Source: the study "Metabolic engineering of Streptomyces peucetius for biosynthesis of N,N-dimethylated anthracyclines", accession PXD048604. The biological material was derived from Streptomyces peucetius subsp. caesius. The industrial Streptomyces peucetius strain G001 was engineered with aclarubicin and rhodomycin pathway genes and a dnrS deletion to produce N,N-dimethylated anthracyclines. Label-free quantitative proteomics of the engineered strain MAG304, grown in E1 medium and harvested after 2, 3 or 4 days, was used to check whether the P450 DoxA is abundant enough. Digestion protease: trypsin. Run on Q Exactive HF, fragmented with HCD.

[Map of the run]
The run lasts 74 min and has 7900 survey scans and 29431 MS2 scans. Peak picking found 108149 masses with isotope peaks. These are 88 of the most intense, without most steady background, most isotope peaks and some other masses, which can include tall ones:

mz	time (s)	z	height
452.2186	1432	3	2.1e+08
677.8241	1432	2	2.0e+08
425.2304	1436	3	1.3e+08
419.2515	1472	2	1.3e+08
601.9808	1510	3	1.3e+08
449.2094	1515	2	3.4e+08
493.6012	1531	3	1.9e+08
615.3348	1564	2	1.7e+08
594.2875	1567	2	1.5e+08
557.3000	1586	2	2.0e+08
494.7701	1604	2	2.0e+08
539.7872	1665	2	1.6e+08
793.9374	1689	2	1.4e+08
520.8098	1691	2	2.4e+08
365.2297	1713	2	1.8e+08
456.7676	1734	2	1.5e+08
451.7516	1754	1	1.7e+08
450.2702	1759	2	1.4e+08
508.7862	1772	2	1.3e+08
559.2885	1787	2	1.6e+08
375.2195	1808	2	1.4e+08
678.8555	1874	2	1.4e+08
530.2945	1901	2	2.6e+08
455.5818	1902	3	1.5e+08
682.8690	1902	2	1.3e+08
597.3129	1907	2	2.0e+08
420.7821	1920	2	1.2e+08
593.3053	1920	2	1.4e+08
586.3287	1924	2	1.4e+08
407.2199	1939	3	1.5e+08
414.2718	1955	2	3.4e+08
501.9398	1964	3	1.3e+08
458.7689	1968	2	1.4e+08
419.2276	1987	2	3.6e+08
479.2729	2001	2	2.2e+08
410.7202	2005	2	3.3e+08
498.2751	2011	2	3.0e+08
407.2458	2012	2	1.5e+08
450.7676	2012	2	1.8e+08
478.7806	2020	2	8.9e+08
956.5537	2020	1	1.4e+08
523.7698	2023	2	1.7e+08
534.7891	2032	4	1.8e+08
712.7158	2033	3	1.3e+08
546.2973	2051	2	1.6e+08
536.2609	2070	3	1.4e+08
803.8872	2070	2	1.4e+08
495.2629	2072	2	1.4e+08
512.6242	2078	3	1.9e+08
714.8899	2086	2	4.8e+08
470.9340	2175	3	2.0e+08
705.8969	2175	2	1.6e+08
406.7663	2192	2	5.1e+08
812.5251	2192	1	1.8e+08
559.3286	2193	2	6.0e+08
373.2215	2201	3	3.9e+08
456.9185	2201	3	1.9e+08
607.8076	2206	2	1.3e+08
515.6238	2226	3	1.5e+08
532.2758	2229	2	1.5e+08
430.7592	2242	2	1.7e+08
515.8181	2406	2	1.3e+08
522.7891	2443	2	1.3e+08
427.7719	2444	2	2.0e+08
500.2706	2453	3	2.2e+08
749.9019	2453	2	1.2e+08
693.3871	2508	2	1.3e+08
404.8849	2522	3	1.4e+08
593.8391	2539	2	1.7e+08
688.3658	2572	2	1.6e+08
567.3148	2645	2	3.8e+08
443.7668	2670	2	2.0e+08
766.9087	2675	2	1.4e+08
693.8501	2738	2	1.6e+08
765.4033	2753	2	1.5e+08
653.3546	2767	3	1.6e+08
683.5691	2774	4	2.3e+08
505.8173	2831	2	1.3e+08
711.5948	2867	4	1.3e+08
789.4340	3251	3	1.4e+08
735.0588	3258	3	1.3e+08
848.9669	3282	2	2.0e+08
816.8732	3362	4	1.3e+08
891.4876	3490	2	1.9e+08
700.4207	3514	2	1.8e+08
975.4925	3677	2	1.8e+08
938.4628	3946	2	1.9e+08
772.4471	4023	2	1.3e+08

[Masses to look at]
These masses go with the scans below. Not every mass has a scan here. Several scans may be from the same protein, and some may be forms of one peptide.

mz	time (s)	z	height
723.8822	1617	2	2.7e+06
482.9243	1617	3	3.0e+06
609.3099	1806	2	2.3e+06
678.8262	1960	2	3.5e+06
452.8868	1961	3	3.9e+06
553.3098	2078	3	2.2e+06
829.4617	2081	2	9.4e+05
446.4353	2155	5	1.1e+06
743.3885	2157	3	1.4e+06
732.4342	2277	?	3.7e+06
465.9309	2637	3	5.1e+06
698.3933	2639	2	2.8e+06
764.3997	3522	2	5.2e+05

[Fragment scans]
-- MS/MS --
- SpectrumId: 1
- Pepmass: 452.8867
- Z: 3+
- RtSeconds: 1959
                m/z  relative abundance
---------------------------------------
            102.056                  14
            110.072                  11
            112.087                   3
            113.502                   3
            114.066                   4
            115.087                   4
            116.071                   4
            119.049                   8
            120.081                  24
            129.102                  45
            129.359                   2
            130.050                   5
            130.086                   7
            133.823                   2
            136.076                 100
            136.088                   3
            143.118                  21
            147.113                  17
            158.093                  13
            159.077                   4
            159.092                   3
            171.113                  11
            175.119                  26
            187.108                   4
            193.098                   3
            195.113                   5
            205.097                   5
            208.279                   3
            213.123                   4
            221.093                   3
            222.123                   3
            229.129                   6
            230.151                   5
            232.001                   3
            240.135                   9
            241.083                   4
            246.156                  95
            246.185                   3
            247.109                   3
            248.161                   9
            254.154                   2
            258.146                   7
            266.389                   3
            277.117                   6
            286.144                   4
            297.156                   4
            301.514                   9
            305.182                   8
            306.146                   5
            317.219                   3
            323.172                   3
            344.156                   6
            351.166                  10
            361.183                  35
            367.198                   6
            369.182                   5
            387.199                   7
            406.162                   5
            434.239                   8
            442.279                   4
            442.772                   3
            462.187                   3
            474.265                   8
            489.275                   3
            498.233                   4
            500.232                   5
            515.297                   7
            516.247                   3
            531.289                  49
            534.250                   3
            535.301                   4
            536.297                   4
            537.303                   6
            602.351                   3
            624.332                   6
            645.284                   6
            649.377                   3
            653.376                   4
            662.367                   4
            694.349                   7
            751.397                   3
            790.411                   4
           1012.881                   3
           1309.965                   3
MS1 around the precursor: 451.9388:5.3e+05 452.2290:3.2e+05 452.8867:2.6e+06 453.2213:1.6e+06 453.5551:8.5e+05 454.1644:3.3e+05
First choice: EKFEEYGLDAR [very high]
Explained peaks: 102.056 = a1+, 112.087 = R-NH3 immonium, 120.081 = F immonium, 136.076 = Y immonium, 143.118 = int. GL-CO, 158.093 = y1-NH3+, 171.113 = int. GL, 175.119 = y1+, 193.098 = int. YG-CO, 221.093 = int. YG, 229.129 = y2-NH3+, 230.151 = a2+, 240.135 = b2-H2O+, 246.156 = y2+, 258.146 = b2+, 277.117 = int. FE, 344.156 = y3-NH3+, 361.183 = y3+, 387.199 = b3-H2O+, 406.162 = int. FEE, 474.265 = y4+, 516.247 = b4-H2O+, 531.289 = y5+, 534.250 = b4+, 645.284 = b5-H2O+, 694.349 = y6+

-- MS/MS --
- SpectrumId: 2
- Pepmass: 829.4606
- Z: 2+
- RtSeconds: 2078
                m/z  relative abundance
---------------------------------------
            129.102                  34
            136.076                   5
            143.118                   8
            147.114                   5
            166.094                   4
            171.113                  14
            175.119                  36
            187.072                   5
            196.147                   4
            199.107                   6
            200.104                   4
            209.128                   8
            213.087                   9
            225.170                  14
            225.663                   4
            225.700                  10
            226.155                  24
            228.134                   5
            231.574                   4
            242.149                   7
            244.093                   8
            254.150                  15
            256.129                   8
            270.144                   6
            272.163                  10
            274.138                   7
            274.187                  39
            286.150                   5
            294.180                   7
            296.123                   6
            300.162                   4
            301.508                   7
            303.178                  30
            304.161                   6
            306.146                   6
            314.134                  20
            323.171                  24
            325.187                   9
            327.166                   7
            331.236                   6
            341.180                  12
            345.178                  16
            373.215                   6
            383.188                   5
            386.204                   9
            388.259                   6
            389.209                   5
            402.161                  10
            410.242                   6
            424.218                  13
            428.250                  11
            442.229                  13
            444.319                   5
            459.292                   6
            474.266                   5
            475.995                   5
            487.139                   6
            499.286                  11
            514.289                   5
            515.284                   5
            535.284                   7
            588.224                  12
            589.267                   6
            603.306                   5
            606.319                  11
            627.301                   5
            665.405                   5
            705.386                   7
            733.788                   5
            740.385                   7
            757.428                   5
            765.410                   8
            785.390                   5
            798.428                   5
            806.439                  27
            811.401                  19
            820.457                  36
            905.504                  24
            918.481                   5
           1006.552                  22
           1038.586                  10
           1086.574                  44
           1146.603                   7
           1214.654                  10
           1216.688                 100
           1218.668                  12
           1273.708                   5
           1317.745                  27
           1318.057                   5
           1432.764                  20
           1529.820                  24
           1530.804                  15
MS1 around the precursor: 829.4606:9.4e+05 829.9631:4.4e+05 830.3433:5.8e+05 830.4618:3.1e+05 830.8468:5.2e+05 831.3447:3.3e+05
First choice: KPDTPLTVTVAGTTTR [very high]
Explained peaks: 175.119 = y1+, 209.128 = b2-NH3+, 226.155 = b2+, 228.134 = int. VAG, 254.150 = int. TVA-H2O, 272.163 = int. TVA, 296.123 = int. PDT-H2O, 314.134 = int. PDT, 323.171 = b3-H2O+, 341.180 = b3+, 424.218 = b4-H2O+, 442.229 = b4+, 535.284 = y5+, 606.319 = y6+, 705.386 = y7+, 765.410 = y15++, 806.439 = y8+, 820.457 = p-H2O++, 905.504 = y9+, 1006.552 = y10+, 1216.688 = y12+, 1317.745 = y13+, 1432.764 = y14+, 1529.820 = y15+

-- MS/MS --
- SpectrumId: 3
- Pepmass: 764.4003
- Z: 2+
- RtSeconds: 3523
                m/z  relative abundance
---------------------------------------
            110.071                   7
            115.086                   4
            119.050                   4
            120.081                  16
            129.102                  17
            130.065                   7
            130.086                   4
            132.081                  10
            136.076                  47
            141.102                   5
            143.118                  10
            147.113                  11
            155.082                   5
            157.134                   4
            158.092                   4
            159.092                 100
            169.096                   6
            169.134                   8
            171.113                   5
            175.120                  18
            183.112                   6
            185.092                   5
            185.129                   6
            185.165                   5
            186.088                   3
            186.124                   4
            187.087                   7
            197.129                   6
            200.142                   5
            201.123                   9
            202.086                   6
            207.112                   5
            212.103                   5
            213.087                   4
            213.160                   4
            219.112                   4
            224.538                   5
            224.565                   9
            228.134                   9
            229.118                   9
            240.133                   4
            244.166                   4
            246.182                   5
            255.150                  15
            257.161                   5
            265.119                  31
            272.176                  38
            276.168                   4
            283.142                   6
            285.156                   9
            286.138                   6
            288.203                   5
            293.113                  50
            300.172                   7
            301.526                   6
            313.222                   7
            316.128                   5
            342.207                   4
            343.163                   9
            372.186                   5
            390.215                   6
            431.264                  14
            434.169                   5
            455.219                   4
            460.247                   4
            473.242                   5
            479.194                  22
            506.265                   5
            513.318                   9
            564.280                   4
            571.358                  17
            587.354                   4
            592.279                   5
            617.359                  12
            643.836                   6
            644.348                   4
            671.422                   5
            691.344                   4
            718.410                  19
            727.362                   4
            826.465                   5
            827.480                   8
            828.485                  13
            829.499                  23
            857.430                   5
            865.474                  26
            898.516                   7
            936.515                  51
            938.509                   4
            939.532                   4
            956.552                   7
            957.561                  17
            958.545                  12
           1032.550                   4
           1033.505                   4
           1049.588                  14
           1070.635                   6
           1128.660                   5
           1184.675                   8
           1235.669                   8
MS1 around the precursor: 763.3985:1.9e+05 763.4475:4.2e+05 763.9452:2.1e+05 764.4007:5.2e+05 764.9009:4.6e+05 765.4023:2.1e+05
First choice: YEWIAFTSVNAVK [very high]
Explained peaks: 120.081 = F immonium, 129.102 = y1-H2O+, 130.086 = y1-NH3+, 136.076 = Y immonium, 143.118 = int. AV-CO, 147.113 = y1+, 157.134 = int. IA-CO, 158.092 = int. NA-CO, 159.092 = W immonium, 171.113 = int. AV, 185.129 = int. IA, 186.088 = int. NA, 219.112 = int. AF, 246.182 = y2+, 265.119 = a2+, 272.176 = int. WI-CO, 285.156 = int. VNA, 293.113 = b2+, 300.172 = int. WI, 316.128 = int. EW, 372.186 = int. SVNA, 431.264 = y4+, 460.247 = y9-NH3++, 479.194 = b3+, 564.280 = a4+, 592.279 = b4+, 617.359 = y6+, 718.410 = y7+, 865.474 = y8+, 936.515 = y9+, 1049.588 = y10+, 1235.669 = y11+

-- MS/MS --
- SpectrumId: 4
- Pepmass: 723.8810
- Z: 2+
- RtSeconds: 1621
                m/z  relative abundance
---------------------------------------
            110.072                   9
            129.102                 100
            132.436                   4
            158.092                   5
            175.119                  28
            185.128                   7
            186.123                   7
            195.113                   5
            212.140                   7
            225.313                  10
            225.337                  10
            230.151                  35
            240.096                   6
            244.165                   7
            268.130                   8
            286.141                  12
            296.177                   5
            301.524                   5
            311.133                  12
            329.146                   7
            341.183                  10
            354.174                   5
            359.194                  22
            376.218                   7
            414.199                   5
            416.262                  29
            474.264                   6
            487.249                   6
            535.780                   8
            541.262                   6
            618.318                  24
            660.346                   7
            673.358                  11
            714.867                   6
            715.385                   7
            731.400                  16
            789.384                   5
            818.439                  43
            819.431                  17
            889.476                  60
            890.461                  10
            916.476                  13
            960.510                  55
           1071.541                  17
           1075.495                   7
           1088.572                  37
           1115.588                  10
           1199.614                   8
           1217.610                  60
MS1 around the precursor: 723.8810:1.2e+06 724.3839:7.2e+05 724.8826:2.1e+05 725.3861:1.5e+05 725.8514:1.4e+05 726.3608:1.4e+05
First choice: TKEQAASLSDQLR [very high]
Explained peaks: 158.092 = y1-NH3+, 175.119 = y1+, 212.140 = b2-H2O+, 230.151 = b2+, 311.133 = int. EQA-H2O, 329.146 = int. EQA, 341.183 = b3-H2O+, 359.194 = b3+, 416.262 = y3+, 487.249 = b4+, 535.780 = y10-H2O++, 541.262 = b5-NH3+, 618.318 = y5+, 673.358 = y12++, 731.400 = y6+, 818.439 = y7+, 889.476 = y8+, 916.476 = b9+, 960.510 = y9+, 1071.541 = y10-NH3+, 1088.572 = y10+, 1199.614 = y11-H2O+, 1217.610 = y11+

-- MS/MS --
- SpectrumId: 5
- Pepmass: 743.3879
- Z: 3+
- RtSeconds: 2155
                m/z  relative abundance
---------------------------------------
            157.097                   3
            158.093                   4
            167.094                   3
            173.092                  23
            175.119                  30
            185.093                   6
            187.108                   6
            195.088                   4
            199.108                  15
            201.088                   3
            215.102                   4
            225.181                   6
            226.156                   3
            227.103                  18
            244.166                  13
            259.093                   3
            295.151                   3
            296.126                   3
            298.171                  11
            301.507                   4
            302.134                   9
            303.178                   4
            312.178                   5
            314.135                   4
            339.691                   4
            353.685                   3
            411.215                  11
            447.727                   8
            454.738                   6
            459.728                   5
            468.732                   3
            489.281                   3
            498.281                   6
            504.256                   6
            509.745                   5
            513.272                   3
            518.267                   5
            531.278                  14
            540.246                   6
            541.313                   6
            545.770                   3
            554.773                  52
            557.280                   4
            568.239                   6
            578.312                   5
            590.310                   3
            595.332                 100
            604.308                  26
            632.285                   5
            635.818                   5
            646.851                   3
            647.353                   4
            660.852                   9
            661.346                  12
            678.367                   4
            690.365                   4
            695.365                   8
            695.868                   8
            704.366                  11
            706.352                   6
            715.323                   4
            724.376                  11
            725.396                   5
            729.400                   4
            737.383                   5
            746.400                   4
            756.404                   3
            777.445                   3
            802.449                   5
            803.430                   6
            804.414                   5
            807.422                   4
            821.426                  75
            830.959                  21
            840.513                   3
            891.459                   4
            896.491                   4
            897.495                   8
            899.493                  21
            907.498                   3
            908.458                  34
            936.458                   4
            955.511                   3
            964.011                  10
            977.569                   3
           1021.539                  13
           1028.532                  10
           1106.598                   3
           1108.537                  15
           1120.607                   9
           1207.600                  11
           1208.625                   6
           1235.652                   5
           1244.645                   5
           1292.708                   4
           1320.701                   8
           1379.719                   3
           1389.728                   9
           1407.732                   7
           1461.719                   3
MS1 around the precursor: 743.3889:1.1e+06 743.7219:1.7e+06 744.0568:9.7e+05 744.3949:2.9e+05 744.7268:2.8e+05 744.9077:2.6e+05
First choice: TAEEHGLRVDVLSPEPSVHR [very high]
Explained peaks: 157.097 = int. SP-CO, 158.093 = y1-NH3+, 167.094 = int. HG-CO, 173.092 = b2+, 175.119 = y1+, 185.093 = int. SP, 187.108 = int. SV, 195.088 = int. HG, 199.108 = int. PE-CO, 201.088 = int. AE, 215.102 = int. VD, 227.103 = int. PE, 259.093 = int. EE, 295.151 = y2-NH3+, 296.126 = int. SPE-H2O, 298.171 = y5++, 302.134 = b3+, 312.178 = y2+, 314.135 = int. SPE, 353.685 = y6-H2O++, 411.215 = y7++, 447.727 = b8++, 454.738 = y8++, 498.281 = y4+, 545.770 = b10-H2O++, 554.773 = b10++, 568.239 = b5+, 578.312 = y5-NH3+, 595.332 = y5+, 604.308 = b11++, 660.852 = b12++, 695.365 = b13-H2O++, 695.868 = b13-H2O++ iso1, 704.366 = b13++, 706.352 = y6-H2O+, 724.376 = y6+, 737.383 = p-H2O+++, 802.449 = y14++, 803.430 = y7-H2O+, 804.414 = y7-NH3+, 821.426 = y7+, 830.959 = y15++, 899.493 = y16++, 908.458 = y8+, 955.511 = y17-NH3++, 964.011 = y17++, 1021.539 = y9+, 1028.532 = y18++, 1108.537 = b10+, 1120.607 = y10+, 1207.600 = b11+, 1235.652 = y11+, 1320.701 = b12+, 1389.728 = b13-H2O+, 1407.732 = b13+

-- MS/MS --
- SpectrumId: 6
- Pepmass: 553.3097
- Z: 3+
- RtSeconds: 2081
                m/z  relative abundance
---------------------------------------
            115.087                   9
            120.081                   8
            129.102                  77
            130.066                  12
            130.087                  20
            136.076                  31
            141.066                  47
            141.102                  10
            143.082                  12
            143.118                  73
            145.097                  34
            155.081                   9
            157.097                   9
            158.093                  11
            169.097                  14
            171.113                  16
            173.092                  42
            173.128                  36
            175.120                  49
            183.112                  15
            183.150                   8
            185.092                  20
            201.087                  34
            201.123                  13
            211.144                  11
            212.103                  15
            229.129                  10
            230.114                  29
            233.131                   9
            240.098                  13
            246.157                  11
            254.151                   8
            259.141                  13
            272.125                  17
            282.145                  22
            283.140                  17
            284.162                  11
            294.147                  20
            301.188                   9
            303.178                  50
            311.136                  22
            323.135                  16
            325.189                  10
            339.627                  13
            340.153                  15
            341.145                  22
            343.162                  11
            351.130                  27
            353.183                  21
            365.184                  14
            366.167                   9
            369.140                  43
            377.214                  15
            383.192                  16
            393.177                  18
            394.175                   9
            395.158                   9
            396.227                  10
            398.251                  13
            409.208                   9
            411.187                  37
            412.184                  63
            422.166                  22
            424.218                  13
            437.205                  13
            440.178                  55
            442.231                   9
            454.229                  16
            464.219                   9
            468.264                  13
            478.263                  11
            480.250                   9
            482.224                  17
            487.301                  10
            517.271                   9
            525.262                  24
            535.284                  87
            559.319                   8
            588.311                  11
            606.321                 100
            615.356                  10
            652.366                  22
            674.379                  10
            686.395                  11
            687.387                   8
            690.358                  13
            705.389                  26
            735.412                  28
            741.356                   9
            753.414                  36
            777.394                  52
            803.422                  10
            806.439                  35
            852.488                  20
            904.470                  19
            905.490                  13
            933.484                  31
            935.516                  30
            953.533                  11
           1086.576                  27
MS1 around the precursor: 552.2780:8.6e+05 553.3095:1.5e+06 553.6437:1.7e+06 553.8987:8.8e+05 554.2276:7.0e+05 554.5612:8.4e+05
Same neutral mass as scan 2, at another charge and at about the same time. Recurring here: that scan's b4+, y1+, y5+, y6+, y7+ and y8+.
First choice: KPDTPLTVTVAGTTTR [very high]
Explained peaks: 158.093 = y1-NH3+, 175.120 = y1+, 212.103 = int. AGT-H2O, 230.114 = int. AGT, 259.141 = y2-NH3+, 377.214 = y3+, 411.187 = int. PDTP, 424.218 = b4-H2O+, 442.231 = b4+, 468.264 = b9-H2O++, 478.263 = y4+, 517.271 = y5-H2O+, 535.284 = y5+, 588.311 = y6-H2O+, 606.321 = y6+, 652.366 = b6+, 687.387 = y7-H2O+, 705.389 = y7+, 735.412 = b7-H2O+, 753.414 = b7+, 806.439 = y8+, 852.488 = b8+, 935.516 = b9-H2O+, 953.533 = b9+

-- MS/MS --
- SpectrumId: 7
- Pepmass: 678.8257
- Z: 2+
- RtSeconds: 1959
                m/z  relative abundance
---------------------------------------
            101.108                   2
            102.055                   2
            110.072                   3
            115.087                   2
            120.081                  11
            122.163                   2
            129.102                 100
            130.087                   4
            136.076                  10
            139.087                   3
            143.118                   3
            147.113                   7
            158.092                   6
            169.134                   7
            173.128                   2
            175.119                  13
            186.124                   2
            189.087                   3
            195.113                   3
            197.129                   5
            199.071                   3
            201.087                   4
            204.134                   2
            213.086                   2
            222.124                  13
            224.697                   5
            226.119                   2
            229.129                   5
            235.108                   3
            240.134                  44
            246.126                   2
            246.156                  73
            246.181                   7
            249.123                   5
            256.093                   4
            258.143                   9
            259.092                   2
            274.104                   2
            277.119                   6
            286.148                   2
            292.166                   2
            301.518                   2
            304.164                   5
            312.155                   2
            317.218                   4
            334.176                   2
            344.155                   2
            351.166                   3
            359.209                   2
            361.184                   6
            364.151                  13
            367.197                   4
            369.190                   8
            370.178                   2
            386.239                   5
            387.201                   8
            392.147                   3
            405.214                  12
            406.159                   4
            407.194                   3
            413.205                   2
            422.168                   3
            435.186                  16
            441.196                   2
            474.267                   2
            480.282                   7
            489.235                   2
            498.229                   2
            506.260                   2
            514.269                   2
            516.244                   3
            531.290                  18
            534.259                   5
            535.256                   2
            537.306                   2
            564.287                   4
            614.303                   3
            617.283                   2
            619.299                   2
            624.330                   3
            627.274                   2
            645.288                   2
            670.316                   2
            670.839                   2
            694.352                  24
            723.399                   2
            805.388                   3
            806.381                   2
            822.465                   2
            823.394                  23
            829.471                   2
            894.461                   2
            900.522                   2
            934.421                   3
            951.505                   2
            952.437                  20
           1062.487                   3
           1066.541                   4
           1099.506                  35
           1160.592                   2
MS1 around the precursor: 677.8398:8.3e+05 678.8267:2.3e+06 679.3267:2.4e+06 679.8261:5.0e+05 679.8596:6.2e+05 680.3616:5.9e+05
The same neutral mass as scan 1, at another charge and at about the same time. Shared peaks include scan 1's b2+, b4+, y1+, y2+, y3+, y4+, y5+ and y6+.
First choice: EKFEEYGLDAR [very high]
Explained peaks: 101.108 = K immonium, 102.055 = a1+, 120.081 = F immonium, 136.076 = Y immonium, 158.092 = y1-NH3+, 175.119 = y1+, 229.129 = y2-NH3+, 240.134 = b2-H2O+, 246.156 = y2+, 249.123 = int. FE-CO, 258.143 = b2+, 259.092 = int. EE, 277.119 = int. FE, 334.176 = int. YGL, 344.155 = y3-NH3+, 361.184 = y3+, 387.201 = b3-H2O+, 405.214 = b3+, 406.159 = int. FEE, 474.267 = y4+, 506.260 = a4+, 516.244 = b4-H2O+, 531.290 = y5+, 534.259 = b4+, 614.303 = y10++, 645.288 = b5-H2O+, 670.316 = p-NH3++, 694.352 = y6+, 805.388 = y7-H2O+, 823.394 = y7+, 934.421 = y8-H2O+, 952.437 = y8+, 1099.506 = y9+

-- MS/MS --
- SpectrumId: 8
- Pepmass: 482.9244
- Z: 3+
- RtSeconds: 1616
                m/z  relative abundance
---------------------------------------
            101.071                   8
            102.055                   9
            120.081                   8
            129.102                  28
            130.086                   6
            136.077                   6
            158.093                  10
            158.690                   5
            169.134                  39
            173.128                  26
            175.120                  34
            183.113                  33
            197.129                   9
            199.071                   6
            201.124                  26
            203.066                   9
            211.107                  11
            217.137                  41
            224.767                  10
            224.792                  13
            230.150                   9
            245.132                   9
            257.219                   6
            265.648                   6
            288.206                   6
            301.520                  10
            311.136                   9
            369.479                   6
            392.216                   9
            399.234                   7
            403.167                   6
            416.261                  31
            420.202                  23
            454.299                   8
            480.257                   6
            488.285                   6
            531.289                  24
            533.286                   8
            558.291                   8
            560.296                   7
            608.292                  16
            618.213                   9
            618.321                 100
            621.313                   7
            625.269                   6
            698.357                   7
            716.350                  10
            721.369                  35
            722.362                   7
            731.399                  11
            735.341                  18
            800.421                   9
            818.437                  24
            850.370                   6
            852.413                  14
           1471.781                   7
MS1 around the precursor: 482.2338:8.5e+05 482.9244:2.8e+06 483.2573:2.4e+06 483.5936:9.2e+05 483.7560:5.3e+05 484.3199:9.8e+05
The same neutral mass as scan 4, at another charge and at about the same time. Shared peaks include that scan's b2+, y1+, y3+, y5+, y6+ and y7+.
First choice: TKEQAASLSDQLR [very high]
Explained peaks: 101.071 = Q immonium, 102.055 = E immonium, 158.093 = y1-NH3+, 175.120 = y1+, 230.150 = b2+, 288.206 = y2+, 399.234 = y3-NH3+, 416.261 = y3+, 531.289 = y4+, 558.291 = b5+, 618.321 = y5+, 698.357 = b7-H2O+, 716.350 = b7+, 731.399 = y6+, 800.421 = y7-H2O+, 818.437 = y7+

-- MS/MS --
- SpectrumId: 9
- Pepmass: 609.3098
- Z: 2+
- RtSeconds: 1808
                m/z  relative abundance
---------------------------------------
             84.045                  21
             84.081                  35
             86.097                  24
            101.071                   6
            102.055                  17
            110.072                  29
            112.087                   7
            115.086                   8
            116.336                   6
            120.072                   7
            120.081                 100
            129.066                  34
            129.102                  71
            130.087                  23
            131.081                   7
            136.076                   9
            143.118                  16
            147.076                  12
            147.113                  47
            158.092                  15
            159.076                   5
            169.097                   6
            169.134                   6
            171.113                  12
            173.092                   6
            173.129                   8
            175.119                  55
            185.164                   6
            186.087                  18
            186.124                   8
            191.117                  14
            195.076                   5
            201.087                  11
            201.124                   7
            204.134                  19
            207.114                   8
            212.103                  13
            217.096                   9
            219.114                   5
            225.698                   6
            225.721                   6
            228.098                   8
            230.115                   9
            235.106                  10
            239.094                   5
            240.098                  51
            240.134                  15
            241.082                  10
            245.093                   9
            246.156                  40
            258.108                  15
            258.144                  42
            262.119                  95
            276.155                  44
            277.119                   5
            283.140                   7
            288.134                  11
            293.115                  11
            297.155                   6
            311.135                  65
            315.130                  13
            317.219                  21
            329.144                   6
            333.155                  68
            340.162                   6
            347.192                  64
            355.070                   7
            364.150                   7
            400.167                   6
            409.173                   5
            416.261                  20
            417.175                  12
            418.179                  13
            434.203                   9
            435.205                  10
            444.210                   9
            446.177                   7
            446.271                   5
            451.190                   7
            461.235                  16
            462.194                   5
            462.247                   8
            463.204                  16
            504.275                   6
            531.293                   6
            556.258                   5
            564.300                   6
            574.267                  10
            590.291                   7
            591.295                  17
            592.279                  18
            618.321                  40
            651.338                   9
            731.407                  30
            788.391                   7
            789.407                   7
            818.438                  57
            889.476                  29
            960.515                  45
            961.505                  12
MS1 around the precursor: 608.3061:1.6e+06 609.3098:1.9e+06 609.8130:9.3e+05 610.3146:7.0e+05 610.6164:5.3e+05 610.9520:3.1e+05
Against scan 4, the neutral mass is about 229.14 Da lighter. Recurring here: scan 4's y1+, y3+, y5+, y6+, y7+, y8+ and y9+. Shifted by that mass: that scan's b4+ to 258.108 (b2+ here).
First choice: EQAASLSDQLR [very high]
Explained peaks: 84.045 = E-H2O immonium, 86.097 = L/I immonium, 101.071 = Q immonium, 102.055 = a1+, 112.087 = R-NH3 immonium, 158.092 = y1-NH3+, 175.119 = y1+, 230.115 = a2+, 240.098 = b2-H2O+, 241.082 = b2-NH3+, 258.108 = b2+, 311.135 = b3-H2O+, 329.144 = b3+, 416.261 = y3+, 444.210 = int. LSDQ, 531.293 = y4+, 618.321 = y5+, 731.407 = y6+, 818.438 = y7+, 889.476 = y8+, 960.515 = y9+

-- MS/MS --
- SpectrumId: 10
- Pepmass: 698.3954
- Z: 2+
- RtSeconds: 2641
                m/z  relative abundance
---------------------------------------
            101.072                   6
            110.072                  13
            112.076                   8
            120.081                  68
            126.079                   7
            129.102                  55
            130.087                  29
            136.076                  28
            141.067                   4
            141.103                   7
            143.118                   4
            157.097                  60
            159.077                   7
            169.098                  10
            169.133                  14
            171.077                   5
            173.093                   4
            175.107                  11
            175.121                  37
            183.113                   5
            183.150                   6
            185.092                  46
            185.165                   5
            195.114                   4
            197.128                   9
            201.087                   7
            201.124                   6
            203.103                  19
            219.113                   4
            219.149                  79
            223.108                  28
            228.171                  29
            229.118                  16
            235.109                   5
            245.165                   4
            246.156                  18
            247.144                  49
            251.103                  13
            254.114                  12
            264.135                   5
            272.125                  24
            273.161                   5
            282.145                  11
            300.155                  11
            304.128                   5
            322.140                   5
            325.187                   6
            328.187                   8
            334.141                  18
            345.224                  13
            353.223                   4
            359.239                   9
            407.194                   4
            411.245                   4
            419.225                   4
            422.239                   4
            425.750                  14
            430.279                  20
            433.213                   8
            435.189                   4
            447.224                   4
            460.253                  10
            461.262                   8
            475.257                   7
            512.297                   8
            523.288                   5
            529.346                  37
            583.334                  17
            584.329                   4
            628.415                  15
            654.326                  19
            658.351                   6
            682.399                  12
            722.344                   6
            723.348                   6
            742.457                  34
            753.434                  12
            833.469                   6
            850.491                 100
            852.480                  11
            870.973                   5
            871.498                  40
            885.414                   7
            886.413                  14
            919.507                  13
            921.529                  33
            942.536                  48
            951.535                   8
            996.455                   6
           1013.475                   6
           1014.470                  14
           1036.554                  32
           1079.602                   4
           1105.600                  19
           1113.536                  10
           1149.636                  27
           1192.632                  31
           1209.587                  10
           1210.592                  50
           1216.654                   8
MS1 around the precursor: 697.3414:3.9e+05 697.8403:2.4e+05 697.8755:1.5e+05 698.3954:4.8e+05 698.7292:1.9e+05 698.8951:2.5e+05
First choice: FVLDAPAVATHVR [very high]
Explained peaks: 110.072 = H immonium, 120.081 = F immonium, 175.121 = y1+, 219.149 = a2+, 247.144 = b2+, 300.155 = int. LDA, 328.187 = int. VLD, 411.245 = y3+, 425.750 = y8++, 461.262 = y9++, 475.257 = b4+, 512.297 = y4+, 583.334 = y5+, 682.399 = y6+, 753.434 = y7+, 833.469 = y8-NH3+, 850.491 = y8+, 921.529 = y9+, 1036.554 = y10+, 1149.636 = y11+
Probable co-eluting peptide: TTSYAENVVALAR, 2+, precursor 697.87. Ions: 203.103 = b2+, 246.156 = y2+, 359.239 = y3+, 430.279 = y4+, 529.346 = y5+, 628.415 = y6+, 742.457 = y7+, 871.498 = y8+, 942.536 = y9+, 1105.600 = y10+, 1192.632 = y11+

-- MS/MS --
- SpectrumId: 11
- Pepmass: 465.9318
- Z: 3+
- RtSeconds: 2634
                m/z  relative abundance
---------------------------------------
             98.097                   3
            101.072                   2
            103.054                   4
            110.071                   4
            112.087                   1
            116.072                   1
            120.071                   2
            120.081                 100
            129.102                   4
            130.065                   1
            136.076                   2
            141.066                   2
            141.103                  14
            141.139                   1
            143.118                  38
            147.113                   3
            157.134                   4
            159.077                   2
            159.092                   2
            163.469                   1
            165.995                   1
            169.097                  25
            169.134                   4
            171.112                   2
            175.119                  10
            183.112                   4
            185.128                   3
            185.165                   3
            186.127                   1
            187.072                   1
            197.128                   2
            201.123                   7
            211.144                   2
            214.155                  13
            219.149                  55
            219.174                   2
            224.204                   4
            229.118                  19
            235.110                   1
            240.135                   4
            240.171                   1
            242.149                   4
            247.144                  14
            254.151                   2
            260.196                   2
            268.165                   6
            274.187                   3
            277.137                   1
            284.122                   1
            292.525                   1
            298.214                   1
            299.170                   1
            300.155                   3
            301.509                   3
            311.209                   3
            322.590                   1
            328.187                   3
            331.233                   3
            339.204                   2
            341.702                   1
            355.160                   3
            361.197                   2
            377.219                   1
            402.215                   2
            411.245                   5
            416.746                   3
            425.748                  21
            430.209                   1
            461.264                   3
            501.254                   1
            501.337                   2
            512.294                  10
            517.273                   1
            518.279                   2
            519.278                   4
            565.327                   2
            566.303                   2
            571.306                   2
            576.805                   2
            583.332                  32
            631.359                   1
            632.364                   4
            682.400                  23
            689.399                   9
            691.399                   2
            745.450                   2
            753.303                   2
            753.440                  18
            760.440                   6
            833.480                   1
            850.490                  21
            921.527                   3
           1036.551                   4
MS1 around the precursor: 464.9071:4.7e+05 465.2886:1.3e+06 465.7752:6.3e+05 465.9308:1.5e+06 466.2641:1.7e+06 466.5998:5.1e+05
Same neutral mass as scan 10, in a different charge state and at about the same time. Shared peaks include that scan's y5+, y6+, y7+, y8+, y8++, y9+, y9++ and y10+.
First choice: FVLDAPAVATHVR [very high]
Explained peaks: 110.071 = H immonium, 112.087 = R-NH3 immonium, 120.081 = F immonium, 141.103 = int. AP-CO, 143.118 = int. AV-CO, 159.077 = int. DA-CO, 169.097 = int. AP, 171.112 = int. AV, 175.119 = y1+, 187.072 = int. DA, 201.123 = int. LD-CO, 219.149 = a2+, 229.118 = int. LD, 240.135 = int. APA, 242.149 = int. AVA, 247.144 = b2+, 268.165 = int. PAV, 274.187 = y2+, 284.122 = int. DAP, 300.155 = int. LDA, 328.187 = int. VLD, 339.204 = int. APAV, 341.702 = y6++, 355.160 = int. DAPA, 377.219 = y7++, 411.245 = y3+, 416.746 = y8-H2O++, 425.748 = y8++, 461.264 = y9++, 512.294 = y4+, 565.327 = y5-H2O+, 566.303 = y5-NH3+, 583.332 = y5+, 682.400 = y6+, 753.440 = y7+, 850.490 = y8+, 921.527 = y9+, 1036.551 = y10+

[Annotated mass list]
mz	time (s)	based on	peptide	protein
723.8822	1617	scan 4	TKEQAASLSDQLR	uroporphyrinogen-III C-methyltransferase (A0ABY6I9I9)
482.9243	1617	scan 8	TKEQAASLSDQLR	uroporphyrinogen-III C-methyltransferase (A0ABY6I9I9)
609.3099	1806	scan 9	EQAASLSDQLR	uroporphyrinogen-III C-methyltransferase (A0ABY6I9I9)
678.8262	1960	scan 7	EKFEEYGLDAR	uroporphyrinogen-III C-methyltransferase (A0ABY6I9I9)
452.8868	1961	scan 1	EKFEEYGLDAR	uroporphyrinogen-III C-methyltransferase (A0ABY6I9I9)
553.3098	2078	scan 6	KPDTPLTVTVAGTTTR	uroporphyrinogen-III C-methyltransferase (A0ABY6I9I9)
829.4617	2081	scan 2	KPDTPLTVTVAGTTTR	uroporphyrinogen-III C-methyltransferase (A0ABY6I9I9)
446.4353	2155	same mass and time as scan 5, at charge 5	TAEEHGLRVDVLSPEPSVHR	uroporphyrinogen-III C-methyltransferase (A0ABY6I9I9)
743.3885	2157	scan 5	TAEEHGLRVDVLSPEPSVHR	uroporphyrinogen-III C-methyltransferase (A0ABY6I9I9)
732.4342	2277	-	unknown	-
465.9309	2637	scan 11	FVLDAPAVATHVR	-
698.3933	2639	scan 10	FVLDAPAVATHVR	-
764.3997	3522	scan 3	YEWIAFTSVNAVK	uroporphyrinogen-III C-methyltransferase (A0ABY6I9I9)

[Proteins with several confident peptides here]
- Scans 1, 2, 3, 4, 5, 6, 7, 8 and 9: 6 peptides of uroporphyrinogen-III C-methyltransferase (OGH68_20800, A0ABY6I9I9). These scans cover residues 202-217, 281-293, 328-340, 344-354 and 496-515 of its 555 residues.